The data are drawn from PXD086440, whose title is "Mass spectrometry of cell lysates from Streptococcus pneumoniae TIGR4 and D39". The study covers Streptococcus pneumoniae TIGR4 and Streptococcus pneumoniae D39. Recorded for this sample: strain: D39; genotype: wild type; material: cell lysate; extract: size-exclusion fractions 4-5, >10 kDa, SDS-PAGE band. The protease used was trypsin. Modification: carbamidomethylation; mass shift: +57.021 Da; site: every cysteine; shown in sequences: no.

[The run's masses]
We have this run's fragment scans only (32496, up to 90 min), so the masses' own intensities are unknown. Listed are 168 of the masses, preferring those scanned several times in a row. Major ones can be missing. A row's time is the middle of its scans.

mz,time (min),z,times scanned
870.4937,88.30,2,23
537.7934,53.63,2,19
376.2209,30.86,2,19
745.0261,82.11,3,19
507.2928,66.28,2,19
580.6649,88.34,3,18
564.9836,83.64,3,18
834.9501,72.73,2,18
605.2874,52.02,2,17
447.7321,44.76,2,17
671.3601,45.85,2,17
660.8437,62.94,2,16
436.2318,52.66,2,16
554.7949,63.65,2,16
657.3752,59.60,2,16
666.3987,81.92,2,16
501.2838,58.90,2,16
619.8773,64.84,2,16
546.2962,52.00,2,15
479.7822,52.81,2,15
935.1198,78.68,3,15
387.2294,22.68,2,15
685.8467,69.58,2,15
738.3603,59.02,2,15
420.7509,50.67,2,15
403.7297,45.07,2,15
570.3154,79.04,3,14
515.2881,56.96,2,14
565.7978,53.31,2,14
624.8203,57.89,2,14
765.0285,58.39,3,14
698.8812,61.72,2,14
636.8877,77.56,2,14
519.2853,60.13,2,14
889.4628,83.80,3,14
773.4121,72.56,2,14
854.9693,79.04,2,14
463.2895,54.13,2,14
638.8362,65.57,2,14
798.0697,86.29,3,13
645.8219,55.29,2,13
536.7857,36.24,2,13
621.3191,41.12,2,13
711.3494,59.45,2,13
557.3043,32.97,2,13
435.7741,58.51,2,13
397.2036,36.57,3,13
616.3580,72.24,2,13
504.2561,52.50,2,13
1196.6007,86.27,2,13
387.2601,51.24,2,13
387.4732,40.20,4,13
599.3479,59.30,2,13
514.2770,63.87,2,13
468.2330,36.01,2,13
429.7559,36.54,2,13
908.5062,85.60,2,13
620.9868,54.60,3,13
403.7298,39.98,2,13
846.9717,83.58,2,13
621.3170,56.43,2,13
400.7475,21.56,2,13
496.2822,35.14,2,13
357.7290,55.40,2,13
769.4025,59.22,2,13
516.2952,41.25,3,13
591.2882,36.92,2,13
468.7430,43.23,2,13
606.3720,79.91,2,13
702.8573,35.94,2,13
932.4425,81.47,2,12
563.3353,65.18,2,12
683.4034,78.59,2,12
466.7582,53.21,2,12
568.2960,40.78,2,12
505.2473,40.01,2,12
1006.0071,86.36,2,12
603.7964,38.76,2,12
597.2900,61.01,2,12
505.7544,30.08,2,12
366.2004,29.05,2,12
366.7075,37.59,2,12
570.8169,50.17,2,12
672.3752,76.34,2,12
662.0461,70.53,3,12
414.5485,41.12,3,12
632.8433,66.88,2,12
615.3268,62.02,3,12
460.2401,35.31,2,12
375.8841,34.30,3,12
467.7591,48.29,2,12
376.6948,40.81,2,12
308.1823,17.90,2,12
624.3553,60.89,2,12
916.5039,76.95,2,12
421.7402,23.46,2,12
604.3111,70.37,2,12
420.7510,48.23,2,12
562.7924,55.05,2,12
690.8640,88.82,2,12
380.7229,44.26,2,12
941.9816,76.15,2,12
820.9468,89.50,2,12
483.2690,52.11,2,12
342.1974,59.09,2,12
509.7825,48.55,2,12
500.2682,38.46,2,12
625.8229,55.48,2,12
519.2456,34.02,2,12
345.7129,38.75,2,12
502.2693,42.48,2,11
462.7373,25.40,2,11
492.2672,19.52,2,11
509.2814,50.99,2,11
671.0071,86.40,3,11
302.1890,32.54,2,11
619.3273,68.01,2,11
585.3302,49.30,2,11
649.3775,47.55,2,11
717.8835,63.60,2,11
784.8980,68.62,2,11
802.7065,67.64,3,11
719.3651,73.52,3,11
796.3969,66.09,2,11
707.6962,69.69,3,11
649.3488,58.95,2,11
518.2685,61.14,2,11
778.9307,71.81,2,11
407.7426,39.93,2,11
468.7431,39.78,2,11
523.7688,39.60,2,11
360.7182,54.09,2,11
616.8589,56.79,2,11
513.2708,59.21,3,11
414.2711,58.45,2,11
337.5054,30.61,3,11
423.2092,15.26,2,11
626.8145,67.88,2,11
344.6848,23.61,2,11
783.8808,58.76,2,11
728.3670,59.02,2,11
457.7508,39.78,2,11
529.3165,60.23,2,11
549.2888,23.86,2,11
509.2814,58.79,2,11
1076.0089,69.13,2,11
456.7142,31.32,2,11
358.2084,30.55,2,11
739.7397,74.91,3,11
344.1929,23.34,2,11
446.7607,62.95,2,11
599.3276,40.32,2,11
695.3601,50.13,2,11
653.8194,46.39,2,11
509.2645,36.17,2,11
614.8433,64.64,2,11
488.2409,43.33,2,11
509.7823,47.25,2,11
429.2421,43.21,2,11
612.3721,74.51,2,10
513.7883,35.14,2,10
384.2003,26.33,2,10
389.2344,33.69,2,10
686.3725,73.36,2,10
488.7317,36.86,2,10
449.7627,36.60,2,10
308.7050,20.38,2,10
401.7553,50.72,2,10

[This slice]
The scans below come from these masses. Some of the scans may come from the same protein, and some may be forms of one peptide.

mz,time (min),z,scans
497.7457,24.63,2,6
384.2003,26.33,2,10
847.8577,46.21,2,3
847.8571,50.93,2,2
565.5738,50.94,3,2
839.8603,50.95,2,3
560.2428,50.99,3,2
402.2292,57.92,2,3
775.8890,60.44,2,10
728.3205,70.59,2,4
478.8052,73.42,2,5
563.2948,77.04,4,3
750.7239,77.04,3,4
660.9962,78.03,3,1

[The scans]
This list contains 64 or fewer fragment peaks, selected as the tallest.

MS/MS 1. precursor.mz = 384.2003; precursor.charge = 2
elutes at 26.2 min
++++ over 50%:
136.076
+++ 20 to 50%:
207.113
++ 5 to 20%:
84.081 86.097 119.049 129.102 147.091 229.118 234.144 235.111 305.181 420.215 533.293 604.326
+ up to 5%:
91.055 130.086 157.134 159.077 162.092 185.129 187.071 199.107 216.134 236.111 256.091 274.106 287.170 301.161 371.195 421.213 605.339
Fragment matches: [(84.08, "immonium K-17"), (86.10, "immonium L/I"), (129.10, "y1-18"), (130.09, "y1-17"), (136.08, "immonium Y"), (157.13, "internal-AI-28"), (159.08, "internal-AS"), (185.13, "internal-AI"), (187.07, "internal-DA"), (207.11, "a2"), (216.13, "y2-18"), (229.12, "internal-ID"), (234.14, "y2"), (235.11, "b2"), (287.17, "y3-18"), (305.18, "y3"), (371.20, "internal-AIDA"), (420.22, "y4"), (533.29, "y5"), (604.33, "y6")]
Top candidate: YAIDASK [high]
Source protein: dTDP-glucose 4,6-dehydratase (cps2N, Q04MA3)

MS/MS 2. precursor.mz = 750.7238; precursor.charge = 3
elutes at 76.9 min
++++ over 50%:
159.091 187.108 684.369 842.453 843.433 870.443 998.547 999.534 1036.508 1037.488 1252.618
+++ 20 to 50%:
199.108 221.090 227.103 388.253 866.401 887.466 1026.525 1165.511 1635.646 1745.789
Fragment matches: [(159.09, "immonium W"), (199.11, "internal-PE-28"), (227.10, "internal-PE"), (388.25, "y4"), (684.37, "b6"), (842.45, "a7"), (870.44, "b7"), (998.55, "b8"), (1026.53, "y9"), (1252.62, "y11")]
Top candidate: LRDELGWKPEFTNFEAGLK [fairly high]
Source protein: dTDP-glucose 4,6-dehydratase (cps2N, Q04MA3)

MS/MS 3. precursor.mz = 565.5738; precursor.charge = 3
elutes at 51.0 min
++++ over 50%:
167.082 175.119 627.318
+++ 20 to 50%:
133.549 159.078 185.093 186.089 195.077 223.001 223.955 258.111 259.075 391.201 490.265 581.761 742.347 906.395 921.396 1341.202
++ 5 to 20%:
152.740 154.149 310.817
Fragment matches: [(175.12, "y1"), (186.09, "internal-GQ"), (258.11, "internal-AAD"), (259.08, "b2-18"), (391.20, "y3"), (490.27, "y4"), (581.76, "y10^2"), (627.32, "y5"), (742.35, "y6")]
Top candidate: EM[Oxidation]GQAADAYDHVTDR [fairly high]
Source protein: dTDP-glucose 4,6-dehydratase (cps2N, Q04MA3)

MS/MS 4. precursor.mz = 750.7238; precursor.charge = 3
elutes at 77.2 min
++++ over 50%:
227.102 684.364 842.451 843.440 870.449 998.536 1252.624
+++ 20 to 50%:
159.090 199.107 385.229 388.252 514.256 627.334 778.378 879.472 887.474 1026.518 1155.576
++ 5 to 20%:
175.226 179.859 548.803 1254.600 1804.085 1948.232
The same precursor as scan 2 and at about the same time. Recurring here: that scan's b6, b7, b8, y4, y9 and y11.
Fragment matches: [(159.09, "immonium W"), (199.11, "internal-PE-28"), (227.10, "internal-PE"), (388.25, "y4"), (514.26, "b4"), (627.33, "b5"), (684.36, "b6"), (842.45, "a7"), (870.45, "b7"), (879.47, "y8"), (998.54, "b8"), (1026.52, "y9"), (1155.58, "y10"), (1252.62, "y11")]
Top candidate: LRDELGWKPEFTNFEAGLK [high]
Source protein: dTDP-glucose 4,6-dehydratase (cps2N, Q04MA3)

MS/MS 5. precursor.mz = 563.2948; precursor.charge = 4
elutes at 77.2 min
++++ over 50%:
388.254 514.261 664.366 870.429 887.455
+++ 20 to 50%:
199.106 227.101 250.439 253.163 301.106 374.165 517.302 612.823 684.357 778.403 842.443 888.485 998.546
Same neutral mass as scan 2, at another charge and at about the same time. Shared peaks include scan 2's b6, b8 and y4.
Fragment matches: [(199.11, "internal-PE-28"), (227.10, "internal-PE"), (253.16, "b2-17"), (388.25, "y4"), (514.26, "b4"), (517.30, "y5"), (612.82, "b10^2"), (664.37, "y6"), (684.36, "b6"), (778.40, "y7"), (998.55, "b8")]
Top candidate: LRDELGWKPEFTNFEAGLK [fairly high]
Source protein: dTDP-glucose 4,6-dehydratase (cps2N, Q04MA3)

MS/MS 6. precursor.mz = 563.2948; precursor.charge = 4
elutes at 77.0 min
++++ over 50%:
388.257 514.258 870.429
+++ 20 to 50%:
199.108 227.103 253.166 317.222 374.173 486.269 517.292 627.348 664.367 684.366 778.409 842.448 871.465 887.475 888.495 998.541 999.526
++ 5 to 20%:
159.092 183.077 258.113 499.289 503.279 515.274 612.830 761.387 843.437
Same precursor as scan 5 and at about the same time. Recurring here: that scan's b4, b6, b8, b10^2, y4, y5, y6 and y7.
Fragment matches: [(159.09, "immonium W"), (199.11, "internal-PE-28"), (227.10, "internal-PE"), (253.17, "b2-17"), (317.22, "y3"), (374.17, "internal-PEF"), (388.26, "y4"), (486.27, "a4"), (499.29, "y5-18"), (514.26, "b4"), (517.29, "y5"), (612.83, "b10^2"), (627.35, "b5"), (664.37, "y6"), (684.37, "b6"), (761.39, "y7-17"), (778.41, "y7"), (998.54, "b8")]
Top candidate: LRDELGWKPEFTNFEAGLK [high]
Source protein: dTDP-glucose 4,6-dehydratase (cps2N, Q04MA3)

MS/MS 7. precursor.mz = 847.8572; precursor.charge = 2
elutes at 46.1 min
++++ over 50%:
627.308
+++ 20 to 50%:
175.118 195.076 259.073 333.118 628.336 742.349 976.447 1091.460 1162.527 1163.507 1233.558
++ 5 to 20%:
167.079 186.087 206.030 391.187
The same neutral mass as scan 3, at another charge, but 5 min earlier. Recurring here: that scan's y1, y5 and y6.
Fragment matches: [(175.12, "y1"), (186.09, "internal-GQ"), (259.07, "b2-18"), (391.19, "y3"), (627.31, "y5"), (742.35, "y6"), (976.45, "y8"), (1091.46, "y9"), (1162.53, "y10"), (1233.56, "y11")]
Top candidate: EM[Oxidation]GQAADAYDHVTDR [high]
Source protein: dTDP-glucose 4,6-dehydratase (cps2N, Q04MA3)

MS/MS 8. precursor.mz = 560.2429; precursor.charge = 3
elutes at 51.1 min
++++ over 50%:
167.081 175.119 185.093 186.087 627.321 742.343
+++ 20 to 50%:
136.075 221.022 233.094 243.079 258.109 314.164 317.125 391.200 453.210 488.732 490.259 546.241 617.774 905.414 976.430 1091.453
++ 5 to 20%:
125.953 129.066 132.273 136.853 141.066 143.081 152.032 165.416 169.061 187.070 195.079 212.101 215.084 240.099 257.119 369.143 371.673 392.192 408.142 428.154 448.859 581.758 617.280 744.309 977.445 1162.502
Relative to scan 3, this peptide measures about 15.99 Da lighter. The peaks in common include scan 3's y1, y3, y4, y5, y6 and y10^2.
Fragment matches: [(136.08, "immonium Y"), (143.08, "internal-AA"), (175.12, "y1"), (186.09, "internal-GQ"), (187.07, "internal-AD"), (233.09, "a2"), (243.08, "b2-18"), (258.11, "internal-AAD"), (314.16, "y5^2"), (317.13, "internal-MGQ"), (371.67, "y6^2"), (391.20, "y3"), (428.15, "b4-18"), (453.21, "y7^2"), (488.73, "y8^2"), (490.26, "y4"), (546.24, "y9^2"), (581.76, "y10^2"), (617.28, "y11^2"), (627.32, "y5"), (742.34, "y6"), (905.41, "y7"), (976.43, "y8"), (1091.45, "y9"), (1162.50, "y10")]
Top candidate: EMGQAADAYDHVTDR [high]
Source protein: dTDP-glucose 4,6-dehydratase (cps2N, Q04MA3)

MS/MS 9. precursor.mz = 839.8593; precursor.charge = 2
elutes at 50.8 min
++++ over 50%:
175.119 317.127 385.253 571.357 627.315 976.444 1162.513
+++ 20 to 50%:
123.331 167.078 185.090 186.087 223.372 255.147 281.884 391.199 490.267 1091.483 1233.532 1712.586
Same neutral mass as scan 8, in a different charge state and at about the same time. Recurring here: that scan's y1, y3, y4, y5, y8 and y10.
Fragment matches: [(175.12, "y1"), (186.09, "internal-GQ"), (317.13, "internal-MGQ"), (391.20, "y3"), (490.27, "y4"), (627.32, "y5"), (976.44, "y8"), (1091.48, "y9"), (1162.51, "y10"), (1233.53, "y11")]
Top candidate: EMGQAADAYDHVTDR [high]
Source protein: dTDP-glucose 4,6-dehydratase (cps2N, Q04MA3)

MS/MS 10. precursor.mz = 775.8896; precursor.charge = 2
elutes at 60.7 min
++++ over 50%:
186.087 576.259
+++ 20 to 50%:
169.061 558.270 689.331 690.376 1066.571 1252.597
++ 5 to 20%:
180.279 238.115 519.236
Fragment matches: [(169.06, "b2-17"), (186.09, "b2"), (519.24, "y5"), (576.26, "y6"), (1252.60, "y12")]
Top candidate: GQIGETYLIGADGEK [fairly high]
Source protein: dTDP-glucose 4,6-dehydratase (cps2N, Q04MA3)

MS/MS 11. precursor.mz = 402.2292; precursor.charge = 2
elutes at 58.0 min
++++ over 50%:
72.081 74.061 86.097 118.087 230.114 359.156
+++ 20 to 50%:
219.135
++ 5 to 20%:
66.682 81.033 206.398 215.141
Fragment matches: [(72.08, "immonium V"), (74.06, "a1"), (86.10, "immonium L/I"), (118.09, "y1"), (215.14, "internal-IT"), (219.14, "y2"), (230.11, "b2"), (359.16, "b3")]
Top candidate: TQEIITV [high]
Source protein: dTDP-glucose 4,6-dehydratase (cps2N, Q04MA3)

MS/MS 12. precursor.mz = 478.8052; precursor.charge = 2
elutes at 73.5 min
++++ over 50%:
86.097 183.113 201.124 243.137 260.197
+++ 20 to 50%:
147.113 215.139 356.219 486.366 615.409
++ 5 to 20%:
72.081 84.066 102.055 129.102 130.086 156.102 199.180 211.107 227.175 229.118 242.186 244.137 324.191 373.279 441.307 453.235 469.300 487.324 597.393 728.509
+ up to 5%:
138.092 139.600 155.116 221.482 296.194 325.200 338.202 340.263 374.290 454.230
Fragment matches: [(72.08, "immonium V"), (86.10, "immonium L/I"), (102.06, "a1"), (129.10, "y1-18"), (130.09, "y1-17"), (147.11, "y1"), (199.18, "internal-LI-28"), (201.12, "a2"), (211.11, "b2-18"), (227.18, "internal-LI"), (229.12, "b2"), (242.19, "y2-18"), (260.20, "y2"), (324.19, "b3-18"), (356.22, "internal-LEL"), (373.28, "y3"), (453.24, "b4-18"), (469.30, "internal-LELI"), (486.37, "y4"), (597.39, "y5-18"), (615.41, "y5")]
Top candidate: EVLELILK [high]
Source protein: dTDP-glucose 4,6-dehydratase (cps2N, Q04MA3)

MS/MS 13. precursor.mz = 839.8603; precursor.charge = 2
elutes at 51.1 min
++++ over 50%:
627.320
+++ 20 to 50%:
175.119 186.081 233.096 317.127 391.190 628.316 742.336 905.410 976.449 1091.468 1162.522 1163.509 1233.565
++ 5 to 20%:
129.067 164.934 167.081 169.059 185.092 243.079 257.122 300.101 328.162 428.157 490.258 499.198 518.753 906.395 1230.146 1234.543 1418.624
The same neutral mass as scan 8, in a different charge state and at about the same time. Shared peaks include that scan's y3, y4, y5, y6, y7, y8, y9 and y10.
Fragment matches: [(175.12, "y1"), (233.10, "a2"), (243.08, "b2-18"), (257.12, "internal-GQA"), (300.10, "b3-18"), (317.13, "internal-MGQ"), (328.16, "internal-GQAA"), (391.19, "y3"), (428.16, "b4-18"), (490.26, "y4"), (499.20, "b5-18"), (627.32, "y5"), (742.34, "y6"), (905.41, "y7"), (976.45, "y8"), (1091.47, "y9"), (1162.52, "y10"), (1233.57, "y11"), (1418.62, "y13")]
Top candidate: EMGQAADAYDHVTDR [high]
Source protein: dTDP-glucose 4,6-dehydratase (cps2N, Q04MA3)

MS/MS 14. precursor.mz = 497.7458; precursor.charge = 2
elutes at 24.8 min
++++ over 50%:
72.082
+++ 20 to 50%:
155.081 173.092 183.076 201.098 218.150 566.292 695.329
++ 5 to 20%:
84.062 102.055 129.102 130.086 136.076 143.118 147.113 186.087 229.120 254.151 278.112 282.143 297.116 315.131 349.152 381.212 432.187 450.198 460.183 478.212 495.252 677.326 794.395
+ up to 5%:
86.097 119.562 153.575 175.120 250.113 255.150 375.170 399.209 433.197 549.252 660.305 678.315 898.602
Fragment matches: [(72.08, "immonium V"), (102.06, "a1"), (129.10, "y1-18"), (130.09, "y1-17"), (136.08, "immonium Y"), (147.11, "y1"), (173.09, "a2"), (183.08, "b2-18"), (186.09, "internal-AN"), (218.15, "y2"), (278.11, "internal-NY"), (282.14, "b3-18"), (297.12, "internal-EAN-18"), (315.13, "internal-EAN"), (349.15, "internal-ANY"), (381.21, "y3"), (495.25, "y4"), (566.29, "y5"), (677.33, "y6-18"), (678.32, "y6-17"), (695.33, "y6"), (794.40, "y7")]
Top candidate: EAVEANYAK [high]
Source protein: dTDP-glucose 4,6-dehydratase (cps2N, Q04MA3)

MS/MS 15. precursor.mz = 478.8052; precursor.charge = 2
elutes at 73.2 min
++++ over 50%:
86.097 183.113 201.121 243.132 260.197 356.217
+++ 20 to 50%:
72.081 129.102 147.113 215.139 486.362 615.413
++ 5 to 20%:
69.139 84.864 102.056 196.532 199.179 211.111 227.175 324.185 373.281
The same precursor as scan 12 and at about the same time. Shared peaks include scan 12's y1, y2, y3, y4 and y5.
Fragment matches: [(72.08, "immonium V"), (86.10, "immonium L/I"), (102.06, "a1"), (129.10, "y1-18"), (147.11, "y1"), (199.18, "internal-LI-28"), (201.12, "a2"), (215.14, "internal-LE-28"), (227.18, "internal-LI"), (243.13, "internal-LE"), (260.20, "y2"), (356.22, "internal-LEL"), (373.28, "y3"), (486.36, "y4"), (615.41, "y5")]
Top candidate: EVLELILK [high]
Source protein: dTDP-glucose 4,6-dehydratase (cps2N, Q04MA3)

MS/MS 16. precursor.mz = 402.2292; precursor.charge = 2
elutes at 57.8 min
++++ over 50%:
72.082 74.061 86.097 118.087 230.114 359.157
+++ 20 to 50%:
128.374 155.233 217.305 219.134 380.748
Same precursor as scan 11 and at about the same time. Shared peaks include that scan's b2, b3, y1 and y2.
Fragment matches: [(72.08, "immonium V"), (74.06, "a1"), (86.10, "immonium L/I"), (118.09, "y1"), (219.13, "y2"), (230.11, "b2"), (359.16, "b3")]
Top candidate: TQEIITV [high]
Source protein: dTDP-glucose 4,6-dehydratase (cps2N, Q04MA3)

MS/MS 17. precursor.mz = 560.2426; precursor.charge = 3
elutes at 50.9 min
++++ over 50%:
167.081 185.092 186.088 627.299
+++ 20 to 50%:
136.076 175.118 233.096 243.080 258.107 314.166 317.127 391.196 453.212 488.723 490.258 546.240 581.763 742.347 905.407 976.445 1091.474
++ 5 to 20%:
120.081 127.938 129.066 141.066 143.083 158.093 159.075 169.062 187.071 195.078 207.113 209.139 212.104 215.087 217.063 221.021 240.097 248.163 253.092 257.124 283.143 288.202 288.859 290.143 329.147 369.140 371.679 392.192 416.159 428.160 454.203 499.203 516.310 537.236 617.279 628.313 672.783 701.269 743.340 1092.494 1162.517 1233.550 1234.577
Same neutral mass as scan 13, at another charge and at about the same time. The peaks in common include that scan's y3, y4, y6, y7, y8, y9, y10 and y11.
Fragment matches: [(136.08, "immonium Y"), (143.08, "internal-AA"), (158.09, "y1-17"), (159.08, "internal-AD-28"), (175.12, "y1"), (186.09, "internal-GQ"), (187.07, "internal-AD"), (233.10, "a2"), (243.08, "b2-18"), (253.09, "internal-DH"), (257.12, "internal-GQA"), (258.11, "internal-AAD"), (290.14, "y2"), (314.17, "y5^2"), (317.13, "internal-MGQ"), (329.15, "internal-AADA"), (371.68, "y6^2"), (391.20, "y3"), (416.16, "internal-YDH"), (428.16, "b4-18"), (453.21, "y7^2"), (488.72, "y8^2"), (490.26, "y4"), (499.20, "b5-18"), (537.24, "y9-18^2"), (546.24, "y9^2"), (581.76, "y10^2"), (617.28, "y11^2"), (672.78, "y12-17^2"), (742.35, "y6"), (905.41, "y7"), (976.45, "y8"), (1091.47, "y9"), (1162.52, "y10"), (1233.55, "y11")]
Top candidate: EMGQAADAYDHVTDR [high]
Source protein: dTDP-glucose 4,6-dehydratase (cps2N, Q04MA3)

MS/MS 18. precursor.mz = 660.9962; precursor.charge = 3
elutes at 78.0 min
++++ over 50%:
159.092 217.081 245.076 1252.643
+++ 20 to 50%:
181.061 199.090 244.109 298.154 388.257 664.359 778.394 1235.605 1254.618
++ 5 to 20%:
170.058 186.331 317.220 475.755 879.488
Relative to scan 4, the neutral mass is about 269.18 Da lighter. Shared peaks include scan 4's y4 and y11. Moved by the same mass: that scan's b4 to 245.08 (b2 here).
Fragment matches: [(159.09, "immonium W"), (217.08, "a2"), (244.11, "internal-GW"), (245.08, "b2"), (317.22, "y3"), (388.26, "y4"), (664.36, "y6"), (778.39, "y7"), (1235.61, "y11-17"), (1252.64, "y11")]
Top candidate: DELGWKPEFTNFEAGLK [fairly high]
Source protein: dTDP-glucose 4,6-dehydratase (cps2N, Q04MA3)

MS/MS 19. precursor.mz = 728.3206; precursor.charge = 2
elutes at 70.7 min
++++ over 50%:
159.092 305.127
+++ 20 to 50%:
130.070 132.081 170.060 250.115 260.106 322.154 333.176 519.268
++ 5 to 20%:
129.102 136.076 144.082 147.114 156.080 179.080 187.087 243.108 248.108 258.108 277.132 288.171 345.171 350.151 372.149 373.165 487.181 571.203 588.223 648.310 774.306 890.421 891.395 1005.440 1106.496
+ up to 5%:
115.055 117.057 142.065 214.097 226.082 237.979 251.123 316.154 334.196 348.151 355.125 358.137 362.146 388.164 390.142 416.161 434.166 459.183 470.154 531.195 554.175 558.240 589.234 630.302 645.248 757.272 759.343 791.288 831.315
Fragment matches: [(129.10, "y1-18"), (136.08, "immonium Y"), (147.11, "y1"), (159.09, "immonium W"), (322.15, "a2"), (350.15, "b2"), (358.14, "internal-DNQ"), (459.18, "internal-TDNQ"), (487.18, "internal-DNQE"), (519.27, "y3"), (630.30, "y4-18"), (648.31, "y4"), (759.34, "y5-17"), (890.42, "y6"), (1005.44, "y7"), (1106.50, "y8")]
Top candidate: WYTDNQEWWK [high]
Source protein: dTDP-glucose 4,6-dehydratase (cps2N, Q04MA3)

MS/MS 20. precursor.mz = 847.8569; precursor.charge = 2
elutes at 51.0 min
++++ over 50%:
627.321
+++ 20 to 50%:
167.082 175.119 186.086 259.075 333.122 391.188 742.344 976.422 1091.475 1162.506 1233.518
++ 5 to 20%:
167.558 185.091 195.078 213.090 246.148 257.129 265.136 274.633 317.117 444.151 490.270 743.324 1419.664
The same neutral mass as scan 3, at another charge and at about the same time. Recurring here: scan 3's y1, y4, y5 and y6.
Fragment matches: [(175.12, "y1"), (186.09, "internal-GQ"), (259.08, "b2-18"), (333.12, "internal-M[Oxidation]GQ"), (391.19, "y3"), (444.15, "b4-18"), (490.27, "y4"), (627.32, "y5"), (742.34, "y6"), (1091.48, "y9"), (1162.51, "y10")]
Top candidate: EM[Oxidation]GQAADAYDHVTDR [high]
Source protein: dTDP-glucose 4,6-dehydratase (cps2N, Q04MA3)

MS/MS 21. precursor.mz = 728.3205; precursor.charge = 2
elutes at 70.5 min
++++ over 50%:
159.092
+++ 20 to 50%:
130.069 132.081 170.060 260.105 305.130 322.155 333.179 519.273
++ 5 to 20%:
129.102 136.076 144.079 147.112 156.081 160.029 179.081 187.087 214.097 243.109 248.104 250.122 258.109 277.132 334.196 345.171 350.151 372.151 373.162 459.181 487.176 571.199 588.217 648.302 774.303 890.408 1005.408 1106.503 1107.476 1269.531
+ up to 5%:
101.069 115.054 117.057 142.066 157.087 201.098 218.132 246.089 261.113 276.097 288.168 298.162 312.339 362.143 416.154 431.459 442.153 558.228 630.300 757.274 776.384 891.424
The same precursor as scan 19 and at about the same time. Recurring here: scan 19's b2, y1, y3, y4, y6 and y8.
Fragment matches: [(101.07, "immonium Q"), (129.10, "y1-18"), (136.08, "immonium Y"), (147.11, "y1"), (159.09, "immonium W"), (322.16, "a2"), (350.15, "b2"), (372.15, "internal-NQE"), (459.18, "internal-TDNQ"), (487.18, "internal-DNQE"), (519.27, "y3"), (558.23, "internal-NQEW"), (630.30, "y4-18"), (648.30, "y4"), (776.38, "y5"), (890.41, "y6"), (1106.50, "y8"), (1269.53, "y9")]
Top candidate: WYTDNQEWWK [high]
Source protein: dTDP-glucose 4,6-dehydratase (cps2N, Q04MA3)

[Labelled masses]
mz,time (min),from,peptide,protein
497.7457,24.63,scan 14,EAVEANYAK,cps2N
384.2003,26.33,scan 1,YAIDASK,cps2N
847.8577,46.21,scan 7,EM[Oxidation]GQAADAYDHVTDR,cps2N
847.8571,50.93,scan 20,EM[Oxidation]GQAADAYDHVTDR,cps2N
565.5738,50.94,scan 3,EM[Oxidation]GQAADAYDHVTDR,cps2N
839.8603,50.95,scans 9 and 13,EMGQAADAYDHVTDR,cps2N
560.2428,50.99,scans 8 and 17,EMGQAADAYDHVTDR,cps2N
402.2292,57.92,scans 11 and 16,TQEIITV,cps2N
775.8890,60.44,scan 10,GQIGETYLIGADGEK,cps2N
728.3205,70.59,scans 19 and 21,WYTDNQEWWK,cps2N
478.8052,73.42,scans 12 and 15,EVLELILK,cps2N
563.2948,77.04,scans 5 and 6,LRDELGWKPEFTNFEAGLK,cps2N
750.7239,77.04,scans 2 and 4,LRDELGWKPEFTNFEAGLK,cps2N
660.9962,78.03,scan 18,DELGWKPEFTNFEAGLK,cps2N

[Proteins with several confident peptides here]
- Scans 1, 2, 3, 4, 5, 6, 7, 8, 9, 10, 11, 12, 13, 14, 15, 16, 17, 18, 19, 20 and 21: 9 peptides of dTDP-glucose 4,6-dehydratase (cps2N, Q04MA3). These scans cover residues 244-258, 262-284, 291-316, 321-330 and 334-349 of its 349 residues.